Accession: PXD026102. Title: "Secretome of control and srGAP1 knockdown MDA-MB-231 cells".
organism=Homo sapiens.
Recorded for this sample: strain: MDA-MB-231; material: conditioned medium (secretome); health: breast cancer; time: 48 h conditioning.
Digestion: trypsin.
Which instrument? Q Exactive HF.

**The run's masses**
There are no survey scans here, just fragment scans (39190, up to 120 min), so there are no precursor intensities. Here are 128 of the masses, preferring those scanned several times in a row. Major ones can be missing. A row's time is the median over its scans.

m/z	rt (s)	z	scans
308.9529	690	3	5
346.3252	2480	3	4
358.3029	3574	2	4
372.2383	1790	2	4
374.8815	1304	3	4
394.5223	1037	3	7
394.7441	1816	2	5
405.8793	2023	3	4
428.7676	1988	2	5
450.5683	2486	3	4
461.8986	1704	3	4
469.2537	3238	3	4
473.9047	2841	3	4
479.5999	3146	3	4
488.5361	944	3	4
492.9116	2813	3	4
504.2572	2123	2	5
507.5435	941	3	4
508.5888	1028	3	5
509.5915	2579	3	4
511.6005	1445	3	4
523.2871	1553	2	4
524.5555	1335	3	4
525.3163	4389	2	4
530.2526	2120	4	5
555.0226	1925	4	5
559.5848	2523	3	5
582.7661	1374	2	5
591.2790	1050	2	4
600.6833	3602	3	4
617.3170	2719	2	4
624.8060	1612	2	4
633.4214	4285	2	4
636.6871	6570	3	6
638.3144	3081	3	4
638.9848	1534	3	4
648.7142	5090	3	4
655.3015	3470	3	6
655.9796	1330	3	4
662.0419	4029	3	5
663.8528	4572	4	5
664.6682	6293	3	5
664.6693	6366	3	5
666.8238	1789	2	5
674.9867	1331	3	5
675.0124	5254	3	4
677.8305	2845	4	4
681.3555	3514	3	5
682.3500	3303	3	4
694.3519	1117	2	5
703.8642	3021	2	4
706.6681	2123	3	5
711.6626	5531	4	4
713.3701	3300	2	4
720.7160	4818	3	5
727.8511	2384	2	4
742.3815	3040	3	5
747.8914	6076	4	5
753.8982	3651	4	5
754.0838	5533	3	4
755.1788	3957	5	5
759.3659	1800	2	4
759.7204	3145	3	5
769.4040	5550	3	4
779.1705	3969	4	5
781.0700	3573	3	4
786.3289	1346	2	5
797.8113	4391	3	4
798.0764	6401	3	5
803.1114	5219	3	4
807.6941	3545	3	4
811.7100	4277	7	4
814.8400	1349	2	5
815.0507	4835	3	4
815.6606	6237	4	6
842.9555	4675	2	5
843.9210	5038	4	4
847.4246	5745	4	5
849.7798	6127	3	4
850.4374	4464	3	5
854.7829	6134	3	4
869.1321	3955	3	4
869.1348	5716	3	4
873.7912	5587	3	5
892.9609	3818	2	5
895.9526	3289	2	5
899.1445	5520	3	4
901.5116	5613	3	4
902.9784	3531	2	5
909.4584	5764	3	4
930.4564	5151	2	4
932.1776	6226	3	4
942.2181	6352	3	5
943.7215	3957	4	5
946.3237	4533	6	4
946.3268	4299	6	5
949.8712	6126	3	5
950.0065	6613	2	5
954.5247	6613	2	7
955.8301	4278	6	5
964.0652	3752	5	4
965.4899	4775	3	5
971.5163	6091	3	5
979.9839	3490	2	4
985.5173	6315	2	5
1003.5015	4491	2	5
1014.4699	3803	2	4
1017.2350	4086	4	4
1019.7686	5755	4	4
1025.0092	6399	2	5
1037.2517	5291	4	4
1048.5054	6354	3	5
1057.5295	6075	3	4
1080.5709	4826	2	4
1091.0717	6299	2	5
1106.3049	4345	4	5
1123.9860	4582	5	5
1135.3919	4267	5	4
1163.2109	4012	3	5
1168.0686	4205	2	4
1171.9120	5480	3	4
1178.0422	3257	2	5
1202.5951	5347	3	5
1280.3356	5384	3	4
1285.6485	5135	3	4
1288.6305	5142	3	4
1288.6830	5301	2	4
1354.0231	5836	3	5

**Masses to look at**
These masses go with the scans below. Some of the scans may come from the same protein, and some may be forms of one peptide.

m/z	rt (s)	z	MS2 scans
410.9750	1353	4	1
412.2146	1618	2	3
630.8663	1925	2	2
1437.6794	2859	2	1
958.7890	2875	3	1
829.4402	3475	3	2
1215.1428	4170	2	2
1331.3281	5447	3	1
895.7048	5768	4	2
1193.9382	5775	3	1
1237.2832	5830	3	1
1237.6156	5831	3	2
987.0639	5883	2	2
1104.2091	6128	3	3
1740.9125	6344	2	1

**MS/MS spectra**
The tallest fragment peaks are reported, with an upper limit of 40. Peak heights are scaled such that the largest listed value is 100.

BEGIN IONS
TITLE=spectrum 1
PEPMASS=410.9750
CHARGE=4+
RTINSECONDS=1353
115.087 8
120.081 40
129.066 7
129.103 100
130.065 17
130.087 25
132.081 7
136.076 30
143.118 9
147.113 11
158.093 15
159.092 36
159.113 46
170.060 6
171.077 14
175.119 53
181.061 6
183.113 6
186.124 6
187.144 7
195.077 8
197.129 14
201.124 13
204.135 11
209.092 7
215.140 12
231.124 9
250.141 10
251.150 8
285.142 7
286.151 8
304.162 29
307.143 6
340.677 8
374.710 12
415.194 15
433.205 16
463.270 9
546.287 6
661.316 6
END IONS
Peptide: KHINTWVAEKTEGK 60%
Protein: Serpin B6 (SERPINB6, P35237), if the peptide is right
Assignments:
- y1+, 147.113
- y2+, 204.135
- y6+++, 231.124
- y1-H2O+, 129.103
- y1-NH3+, 130.087
- y2-H2O+, 186.124
- imm(W), 159.092

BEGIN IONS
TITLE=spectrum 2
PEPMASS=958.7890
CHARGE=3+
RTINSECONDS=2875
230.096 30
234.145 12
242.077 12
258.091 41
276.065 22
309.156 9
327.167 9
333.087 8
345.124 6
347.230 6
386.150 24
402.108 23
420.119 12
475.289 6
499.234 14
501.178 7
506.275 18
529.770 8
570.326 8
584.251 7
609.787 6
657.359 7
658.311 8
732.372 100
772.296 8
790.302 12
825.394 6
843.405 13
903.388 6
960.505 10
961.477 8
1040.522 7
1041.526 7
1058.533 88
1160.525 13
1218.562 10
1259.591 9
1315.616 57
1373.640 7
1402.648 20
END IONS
Peptide: DC[Carbamidomethyl]GSVDGVIKEVNVSPC[Carbamidomethyl]PTQPC[Carbamidomethyl]QLSK 99%
Protein: NPC intracellular cholesterol transporter 2 (NPC2, P61916)
Assignments:
- y2+, 234.145
- y3+, 347.230
- y4+, 475.289
- y6+, 732.372
- y8+, 961.477
- y9+, 1058.533
- y9++, 529.770
- y10+, 1218.562
- y10++, 609.787
- y11+, 1315.616
- y11++, 658.311
- y12+, 1402.648
- b2+, 276.065
- b3+, 333.087
- b4+, 420.119
- b8+, 790.302
- b9+, 903.388
- b11+, 1160.525
- b12+, 1259.591
- b13+, 1373.640
- y5-H2O++, 309.156
- y7-NH3+, 843.405
- y9-H2O+, 1040.522
- b4-H2O+, 402.108
- b5-H2O+, 501.178
- b8-H2O+, 772.296
- internal PC[Carbamidomethyl]-CO, 230.096
- internal PC[Carbamidomethyl], 258.091
- internal PTQ, 327.167
- internal SPC[Carbamidomethyl], 345.124
- internal QPC[Carbamidomethyl], 386.150
- internal PC[Carbamidomethyl]QL, 499.234
- internal PC[Carbamidomethyl]PTQ, 584.251
- y9-H2O+ isotope, 1041.526

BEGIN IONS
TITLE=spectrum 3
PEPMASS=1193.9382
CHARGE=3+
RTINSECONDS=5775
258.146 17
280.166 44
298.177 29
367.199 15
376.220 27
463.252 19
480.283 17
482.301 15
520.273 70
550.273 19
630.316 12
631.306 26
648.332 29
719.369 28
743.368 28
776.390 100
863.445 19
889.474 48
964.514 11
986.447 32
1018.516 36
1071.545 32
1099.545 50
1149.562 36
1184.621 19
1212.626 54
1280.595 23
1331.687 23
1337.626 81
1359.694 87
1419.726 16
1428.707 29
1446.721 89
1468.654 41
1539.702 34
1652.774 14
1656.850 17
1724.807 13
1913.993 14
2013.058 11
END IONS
Peptide: LRATGEDENILFSPLSIALAMGMMELGAQGSTQK 99%
Protein: Neuroserpin (SERPINI1, Q99574)
Assignments:
- y3+, 376.220
- y4+, 463.252
- y5+, 520.273
- y6+, 648.332
- y7+, 719.369
- y8+, 776.390
- y9+, 889.474
- y10+, 1018.516
- y11+, 1149.562
- y12+, 1280.595
- y13+, 1337.626
- y14+, 1468.654
- y15+, 1539.702
- y16+, 1652.774
- b7+, 743.368
- b9+, 986.447
- b10+, 1099.545
- b10++, 550.273
- b11+, 1212.626
- b12+, 1359.694
- b13+, 1446.721
- b15+, 1656.850
- b18++, 964.514
- y2-NH3+, 258.146
- y6-H2O+, 630.316
- y6-NH3+, 631.306
- b13-H2O+, 1428.707
- b16-H2O++, 863.445
- a10+, 1071.545
- a11+, 1184.621
- internal SPL-H2O, 280.166
- internal SPL, 298.177
- internal PLSIA, 482.301

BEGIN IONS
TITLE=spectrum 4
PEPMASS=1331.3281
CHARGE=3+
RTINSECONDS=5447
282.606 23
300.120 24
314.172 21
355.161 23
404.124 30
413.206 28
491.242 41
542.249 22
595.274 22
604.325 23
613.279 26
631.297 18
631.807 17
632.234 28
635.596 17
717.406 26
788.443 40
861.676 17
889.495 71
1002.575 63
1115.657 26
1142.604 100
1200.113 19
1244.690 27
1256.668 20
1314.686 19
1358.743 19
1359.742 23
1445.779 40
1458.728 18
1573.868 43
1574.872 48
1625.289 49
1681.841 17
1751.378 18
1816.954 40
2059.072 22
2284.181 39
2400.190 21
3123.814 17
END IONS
Peptide: ESTLEAIGYIC[Carbamidomethyl]QDIDPEQLQDKSNEILTAIIQGMR 90%
Protein: Importin subunit beta-1 (KPNB1, Q14974)
Assignments:
- y4+, 491.242
- y5+, 604.325
- y6+, 717.406
- y7+, 788.443
- y8+, 889.495
- y9+, 1002.575
- y10+, 1115.657
- y11+, 1244.690
- y12+, 1358.743
- y13+, 1445.779
- y14+, 1573.868
- y16+, 1816.954
- y20+, 2284.181
- y20++, 1142.604
- y21++, 1200.113
- y22++, 1256.668
- b6+, 631.297
- b31++, 1751.378
- b3-H2O+, 300.120
- b4-H2O+, 413.206
- b5-H2O+, 542.249
- b6-H2O+, 613.279
- internal LEA, 314.172
- internal PEQ, 355.161
- internal C[Carbamidomethyl]QD, 404.124
- y12+ isotope, 1359.742
- y14+ isotope, 1574.872

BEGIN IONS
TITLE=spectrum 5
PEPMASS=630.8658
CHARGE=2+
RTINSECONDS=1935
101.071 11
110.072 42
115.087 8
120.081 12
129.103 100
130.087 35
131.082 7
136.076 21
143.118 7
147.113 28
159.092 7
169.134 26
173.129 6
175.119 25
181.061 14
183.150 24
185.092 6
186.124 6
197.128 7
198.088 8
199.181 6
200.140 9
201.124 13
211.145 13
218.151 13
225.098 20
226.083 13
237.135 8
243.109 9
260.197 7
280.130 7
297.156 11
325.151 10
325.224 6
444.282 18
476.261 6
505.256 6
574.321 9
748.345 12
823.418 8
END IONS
Peptide: LPVKSEYPSIK 99%
Protein: NPC intracellular cholesterol transporter 2 (NPC2, P61916)
Assignments:
- y1+, 147.113
- y2+, 260.197
- y4+, 444.282
- y7+, 823.418
- y8++, 476.261
- y10++, 574.321
- b2+, 211.145
- y1-H2O+, 129.103
- y1-NH3+, 130.087
- a2+, 183.150
- internal PVK, 325.224
- imm(Y), 136.076

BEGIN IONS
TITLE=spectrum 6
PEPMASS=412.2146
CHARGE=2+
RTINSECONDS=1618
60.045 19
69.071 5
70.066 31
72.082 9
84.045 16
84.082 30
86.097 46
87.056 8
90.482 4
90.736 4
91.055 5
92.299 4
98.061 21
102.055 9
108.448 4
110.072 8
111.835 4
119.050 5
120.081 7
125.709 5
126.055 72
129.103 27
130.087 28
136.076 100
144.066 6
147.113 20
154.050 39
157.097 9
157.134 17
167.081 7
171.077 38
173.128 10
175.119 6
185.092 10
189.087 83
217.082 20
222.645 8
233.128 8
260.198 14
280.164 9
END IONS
Peptide: SEYPSIK 90%
Protein: NPC intracellular cholesterol transporter 2 (NPC2, P61916)
Assignments:
- y1+, 147.113
- y2+, 260.198
- y4++, 222.645
- b2+, 217.082
- y1-H2O+, 129.103
- y1-NH3+, 130.087
- a1+, 60.045
- a2+, 189.087
- internal PS-CO, 157.097
- internal PS-H2O, 167.081
- internal PS, 185.092
- imm(P), 70.066
- imm(E-H2O), 84.045
- imm(K-NH3), 84.082
- imm(L/I), 86.097
- imm(E), 102.055
- imm(Y), 136.076

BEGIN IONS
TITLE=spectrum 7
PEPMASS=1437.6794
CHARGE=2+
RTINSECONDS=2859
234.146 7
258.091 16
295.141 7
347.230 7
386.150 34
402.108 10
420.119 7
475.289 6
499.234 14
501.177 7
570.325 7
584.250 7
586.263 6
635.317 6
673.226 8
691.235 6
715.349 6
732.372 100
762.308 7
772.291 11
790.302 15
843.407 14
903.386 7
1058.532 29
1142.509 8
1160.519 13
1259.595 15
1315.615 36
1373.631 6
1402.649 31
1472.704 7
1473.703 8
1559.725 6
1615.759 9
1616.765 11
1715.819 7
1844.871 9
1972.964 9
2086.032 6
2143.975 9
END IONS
The same neutral mass as scan 2, at another charge and at about the same time. Shared peaks include scan 2's b13+, y2+, y3+, y4+, y6+, y9+, y11+ and y12+.
Peptide: DC[Carbamidomethyl]GSVDGVIKEVNVSPC[Carbamidomethyl]PTQPC[Carbamidomethyl]QLSK 99%
Protein: NPC intracellular cholesterol transporter 2 (NPC2, P61916)
Assignments:
- y2+, 234.146
- y3+, 347.230
- y4+, 475.289
- y5+, 635.317
- y6+, 732.372
- y9+, 1058.532
- y11+, 1315.615
- y12+, 1402.649
- y14+, 1615.759
- b4+, 420.119
- b7+, 691.235
- b8+, 790.302
- b9+, 903.386
- b11+, 1160.519
- b12+, 1259.595
- b13+, 1373.631
- b14+, 1472.704
- b15+, 1559.725
- y6-NH3+, 715.349
- y7-NH3+, 843.407
- b4-H2O+, 402.108
- b5-H2O+, 501.177
- b7-H2O+, 673.226
- b8-H2O+, 772.291
- b11-H2O+, 1142.509
- a8+, 762.308
- internal PC[Carbamidomethyl], 258.091
- internal QPC[Carbamidomethyl], 386.150
- internal PC[Carbamidomethyl]QL, 499.234
- internal PC[Carbamidomethyl]PTQ, 584.250
- internal PC[Carbamidomethyl]QLS, 586.263
- b14+ isotope, 1473.703
- y14+ isotope, 1616.765

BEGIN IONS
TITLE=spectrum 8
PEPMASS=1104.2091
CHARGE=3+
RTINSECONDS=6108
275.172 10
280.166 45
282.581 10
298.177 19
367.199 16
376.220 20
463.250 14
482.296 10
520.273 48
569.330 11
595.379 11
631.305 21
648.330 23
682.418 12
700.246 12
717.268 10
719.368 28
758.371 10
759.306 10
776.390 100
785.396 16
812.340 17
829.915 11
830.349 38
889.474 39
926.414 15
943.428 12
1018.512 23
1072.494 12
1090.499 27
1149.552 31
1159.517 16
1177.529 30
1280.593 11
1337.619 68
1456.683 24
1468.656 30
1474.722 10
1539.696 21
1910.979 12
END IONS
Relative to scan 3, the neutral mass is about 269.19 Da lighter. Recurring here: scan 3's y8+, y9+, y10+, y11+, y12+, y13+, y14+ and y15+. Shifted by that mass: that scan's b9+ to 717.268 (b7+ here), b10+ to 830.349 (b8+ here), b11+ to 943.428 (b9+ here), b12+ to 1090.499 (b10+ here), b13+ to 1177.529 (b11+ here).
Peptide: ATGEDENILFSPLSIALAMGMMELGAQGSTQK 99%
Protein: Neuroserpin (SERPINI1, Q99574)
Assignments:
- y2+, 275.172
- y3+, 376.220
- y4+, 463.250
- y5+, 520.273
- y6+, 648.330
- y7+, 719.368
- y8+, 776.390
- y9+, 889.474
- y10+, 1018.512
- y11+, 1149.552
- y12+, 1280.593
- y13+, 1337.619
- y14+, 1468.656
- y15+, 1539.696
- b7+, 717.268
- b8+, 830.349
- b9+, 943.428
- b10+, 1090.499
- b11+, 1177.529
- b14+, 1474.722
- y6-NH3+, 631.305
- y8-H2O+, 758.371
- b7-NH3+, 700.246
- b8-H2O+, 812.340
- b9-NH3+, 926.414
- b10-H2O+, 1072.494
- b11-H2O+, 1159.517
- b14-H2O+, 1456.683
- internal SPL-H2O, 280.166
- internal SPL, 298.177
- internal PLSIA, 482.296
- internal PLSIAL, 595.379

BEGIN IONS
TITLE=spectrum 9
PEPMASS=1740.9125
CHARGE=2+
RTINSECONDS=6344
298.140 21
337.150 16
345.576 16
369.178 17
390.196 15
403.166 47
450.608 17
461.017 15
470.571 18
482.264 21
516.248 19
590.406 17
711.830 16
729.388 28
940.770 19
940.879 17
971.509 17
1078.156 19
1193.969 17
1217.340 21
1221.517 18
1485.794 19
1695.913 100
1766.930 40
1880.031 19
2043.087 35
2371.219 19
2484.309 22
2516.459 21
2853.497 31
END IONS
Peptide: IC[Carbamidomethyl]ELLPEAAINDVYLAPLLQC[Carbamidomethyl]LIEGLSAEPR 90%
Protein: Importin subunit beta-1 (KPNB1, Q14974)
Assignments:
- y7+, 729.388
- y9+, 971.509
- y13+, 1485.794
- y15+, 1695.913
- y16+, 1766.930
- y17+, 1880.031
- y18+, 2043.087
- y21+, 2371.219
- y22+, 2484.309
- b3+, 403.166
- b4+, 516.248
- internal PEA, 298.140
- internal PEAA, 369.178

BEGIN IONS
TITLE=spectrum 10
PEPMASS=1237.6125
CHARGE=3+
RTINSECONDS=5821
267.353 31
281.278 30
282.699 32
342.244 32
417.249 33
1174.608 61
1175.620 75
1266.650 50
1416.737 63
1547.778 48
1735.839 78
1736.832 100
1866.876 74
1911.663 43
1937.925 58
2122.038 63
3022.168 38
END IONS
Peptide: ATGEDEN[Deamidated]ILFSPLSIALAMGMMELGAQGSTQKEIR via the M+1 peak 75%; ATGEDENILFSPLSIALAMGMMELGAQGSTQKEIR via the M+2 peak 15%
A deamidated peptide is hard to tell from a heavier isotope of the unmodified one.
Protein: Neuroserpin (SERPINI1, Q99574)
Assignments (best match):
- y3+, 417.249
- y11+, 1174.608
- y13+, 1416.737
- y14+, 1547.778
- y16+, 1735.839
- y17+, 1866.876
- y18+, 1937.925
- y20+, 2122.038
- y24++, 1266.650
- y11+ isotope, 1175.620
- y16+ isotope, 1736.832

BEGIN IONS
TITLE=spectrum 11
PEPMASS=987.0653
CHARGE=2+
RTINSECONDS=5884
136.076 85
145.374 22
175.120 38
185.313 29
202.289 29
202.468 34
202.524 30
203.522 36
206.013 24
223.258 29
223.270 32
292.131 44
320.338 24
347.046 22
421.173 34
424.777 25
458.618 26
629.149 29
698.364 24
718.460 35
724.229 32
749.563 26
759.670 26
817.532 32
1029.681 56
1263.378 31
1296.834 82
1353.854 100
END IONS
Peptide: YQEAQGPGLLVVLFALVR 90%
Protein: Transmembrane protein 25 (TMEM25, Q86YD3)
Assignments:
- y1+, 175.120
- y6+, 718.460
- y7+, 817.532
- y9+, 1029.681
- y12+, 1296.834
- y13+, 1353.854
- b2+, 292.131
- b3+, 421.173
- imm(Y), 136.076

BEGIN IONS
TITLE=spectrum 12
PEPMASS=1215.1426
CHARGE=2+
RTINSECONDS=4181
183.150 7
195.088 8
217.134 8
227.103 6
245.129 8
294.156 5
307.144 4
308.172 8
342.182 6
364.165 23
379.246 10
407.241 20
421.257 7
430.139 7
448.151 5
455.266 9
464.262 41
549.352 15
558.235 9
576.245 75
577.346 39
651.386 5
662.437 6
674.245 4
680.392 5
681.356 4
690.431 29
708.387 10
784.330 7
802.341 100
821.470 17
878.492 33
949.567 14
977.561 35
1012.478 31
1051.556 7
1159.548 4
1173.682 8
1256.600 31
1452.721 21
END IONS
Peptide: AVVHGILMGVPVPFPIPEPDGC[Carbamidomethyl]K 99%
Protein: NPC intracellular cholesterol transporter 2 (NPC2, P61916)
Assignments:
- y2+, 307.144
- y3+, 364.165
- y5+, 576.245
- y7+, 802.341
- y9+, 1012.478
- y10+, 1159.548
- y11+, 1256.600
- y13+, 1452.721
- b4+, 407.241
- b5+, 464.262
- b6+, 577.346
- b7+, 690.431
- b8+, 821.470
- b9+, 878.492
- b10+, 977.561
- b12+, 1173.682
- y5-H2O+, 558.235
- y7-H2O+, 784.330
- a4+, 379.246
- a6+, 549.352
- a7+, 662.437
- a10+, 949.567
- internal HG, 195.088
- internal PF-CO, 217.134
- internal PE, 227.103
- internal PF, 245.129
- internal VHG, 294.156
- internal HGI, 308.172
- internal PFP, 342.182
- internal HGIL, 421.257
- internal PDGC[Carbamidomethyl], 430.139
- internal PFPI, 455.266
- internal PVPFPI, 651.386

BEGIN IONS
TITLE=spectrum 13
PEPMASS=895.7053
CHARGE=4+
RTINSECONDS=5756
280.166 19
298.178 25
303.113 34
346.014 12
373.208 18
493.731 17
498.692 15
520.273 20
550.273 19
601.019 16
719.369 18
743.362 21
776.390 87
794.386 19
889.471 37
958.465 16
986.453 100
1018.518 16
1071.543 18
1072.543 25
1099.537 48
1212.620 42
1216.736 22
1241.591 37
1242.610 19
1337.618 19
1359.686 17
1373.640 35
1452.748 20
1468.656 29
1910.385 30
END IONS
Same neutral mass as scan 3, at another charge and at about the same time. The peaks in common include scan 3's b12+, y5+, y7+, y8+, y9+, y10+, y13+ and y14+.
Peptide: LRATGEDENILFSPLSIALAMGMMELGAQGSTQK 90%
Protein: Neuroserpin (SERPINI1, Q99574)
Assignments:
- y5+, 520.273
- y7+, 719.369
- y8+, 776.390
- y9+, 889.471
- y10+, 1018.518
- y13+, 1337.618
- y14+, 1468.656
- b7+, 743.362
- b9+, 986.453
- b9++, 493.731
- b10+, 1099.537
- b10++, 550.273
- b11+, 1212.620
- b12+, 1359.686
- a10+, 1071.543
- internal SPL-H2O, 280.166
- internal SPL, 298.178

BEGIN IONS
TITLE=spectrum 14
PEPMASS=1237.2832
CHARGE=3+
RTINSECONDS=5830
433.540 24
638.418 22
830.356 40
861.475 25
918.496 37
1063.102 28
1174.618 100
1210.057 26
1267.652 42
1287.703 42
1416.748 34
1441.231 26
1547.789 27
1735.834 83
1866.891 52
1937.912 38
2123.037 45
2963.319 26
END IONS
Peptide: ATGEDENILFSPLSIALAMGMMELGAQGSTQKEIR via the M+1 peak 90%
Protein: Neuroserpin (SERPINI1, Q99574)
Assignments:
- y7+, 861.475
- y8+, 918.496
- y11+, 1174.618
- y12+, 1287.703
- y13+, 1416.748
- y14+, 1547.789
- y16+, 1735.834
- y17+, 1866.891
- y18+, 1937.912
- b8+, 830.356

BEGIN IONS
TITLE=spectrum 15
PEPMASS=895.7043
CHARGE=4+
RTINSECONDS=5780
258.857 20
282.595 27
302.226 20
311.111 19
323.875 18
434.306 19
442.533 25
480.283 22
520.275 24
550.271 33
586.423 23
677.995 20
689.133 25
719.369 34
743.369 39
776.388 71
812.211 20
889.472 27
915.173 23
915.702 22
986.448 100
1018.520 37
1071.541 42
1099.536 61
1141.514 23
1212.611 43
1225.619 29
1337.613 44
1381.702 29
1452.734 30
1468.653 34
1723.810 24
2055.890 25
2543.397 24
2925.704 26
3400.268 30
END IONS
The same precursor as scan 13 and at about the same time. Recurring here: that scan's b11+, y5+, y7+, y8+, y9+, y10+, y13+ and y14+.
Peptide: LRATGEDENILFSPLSIALAMGMMELGAQGSTQK 90%
Protein: Neuroserpin (SERPINI1, Q99574)
Assignments:
- y5+, 520.275
- y7+, 719.369
- y8+, 776.388
- y9+, 889.472
- y10+, 1018.520
- y13+, 1337.613
- y14+, 1468.653
- y17+, 1723.810
- b7+, 743.369
- b9+, 986.448
- b10+, 1099.536
- b10++, 550.271
- b11+, 1212.611
- a10+, 1071.541

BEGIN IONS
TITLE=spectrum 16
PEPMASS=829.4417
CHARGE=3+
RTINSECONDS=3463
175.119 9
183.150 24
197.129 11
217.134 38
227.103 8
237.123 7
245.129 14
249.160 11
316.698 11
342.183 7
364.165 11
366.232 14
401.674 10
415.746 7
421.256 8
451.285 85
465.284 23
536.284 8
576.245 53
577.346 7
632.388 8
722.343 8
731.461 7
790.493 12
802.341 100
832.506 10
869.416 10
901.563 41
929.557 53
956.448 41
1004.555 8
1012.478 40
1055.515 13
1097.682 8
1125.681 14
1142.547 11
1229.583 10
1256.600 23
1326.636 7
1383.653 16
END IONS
Peptide: AVVHGILM[Carbamidomethyl]GVPVPFPIPEPDGC[Carbamidomethyl]K 25%
Protein: NPC intracellular cholesterol transporter 2 (NPC2, P61916), if the peptide is right
Assignments:
- y3+, 364.165
- y5+, 576.245
- y7+, 802.341
- y7++, 401.674
- y9+, 1012.478
- y11+, 1256.600
- b6+, 577.346
- b19++, 1004.555
- internal PFP, 342.183
- internal HGIL, 421.256

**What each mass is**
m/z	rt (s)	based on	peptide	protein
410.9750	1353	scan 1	KHINTWVAEKTEGK (uncertain)	SERPINB6, if the peptide is right
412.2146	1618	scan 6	SEYPSIK	NPC2
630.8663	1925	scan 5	LPVKSEYPSIK	NPC2
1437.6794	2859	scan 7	DC[Carbamidomethyl]GSVDGVIKEVNVSPC[Carbamidomethyl]PTQPC[Carbamidomethyl]QLSK	NPC2
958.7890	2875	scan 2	DC[Carbamidomethyl]GSVDGVIKEVNVSPC[Carbamidomethyl]PTQPC[Carbamidomethyl]QLSK	NPC2
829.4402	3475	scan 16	AVVHGILM[Carbamidomethyl]GVPVPFPIPEPDGC[Carbamidomethyl]K (only a guess)	NPC2, if the peptide is right
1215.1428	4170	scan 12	AVVHGILMGVPVPFPIPEPDGC[Carbamidomethyl]K	NPC2
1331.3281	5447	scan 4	ESTLEAIGYIC[Carbamidomethyl]QDIDPEQLQDKSNEILTAIIQGMR	KPNB1
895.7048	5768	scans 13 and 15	LRATGEDENILFSPLSIALAMGMMELGAQGSTQK	SERPINI1
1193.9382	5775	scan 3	LRATGEDENILFSPLSIALAMGMMELGAQGSTQK	SERPINI1
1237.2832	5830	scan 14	ATGEDENILFSPLSIALAMGMMELGAQGSTQKEIR via the M+1 peak	SERPINI1
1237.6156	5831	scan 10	ATGEDEN[Deamidated]ILFSPLSIALAMGMMELGAQGSTQKEIR via the M+1 peak (uncertain)	SERPINI1
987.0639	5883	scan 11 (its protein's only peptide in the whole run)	YQEAQGPGLLVVLFALVR	TMEM25 (rests on one peptide)
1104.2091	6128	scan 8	ATGEDENILFSPLSIALAMGMMELGAQGSTQK	SERPINI1
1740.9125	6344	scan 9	IC[Carbamidomethyl]ELLPEAAINDVYLAPLLQC[Carbamidomethyl]LIEGLSAEPR	KPNB1

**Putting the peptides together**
- Scans 2, 5, 6, 7 and 12: 4 peptides of NPC intracellular cholesterol transporter 2 (NPC2, P61916). These scans cover residues 26-51, 72-94 and 113-123 of its 151 residues. Scan 16 may belong here too.
- Scans 3, 8, 10, 13, 14 and 15: 3 peptides of Neuroserpin (SERPINI1, Q99574). These scans cover residues 37-73 of its 410 residues.
- Scans 4 and 9: 2 peptides of Importin subunit beta-1 (KPNB1, Q14974). These scans cover residues 148-182 and 435-465 of its 876 residues.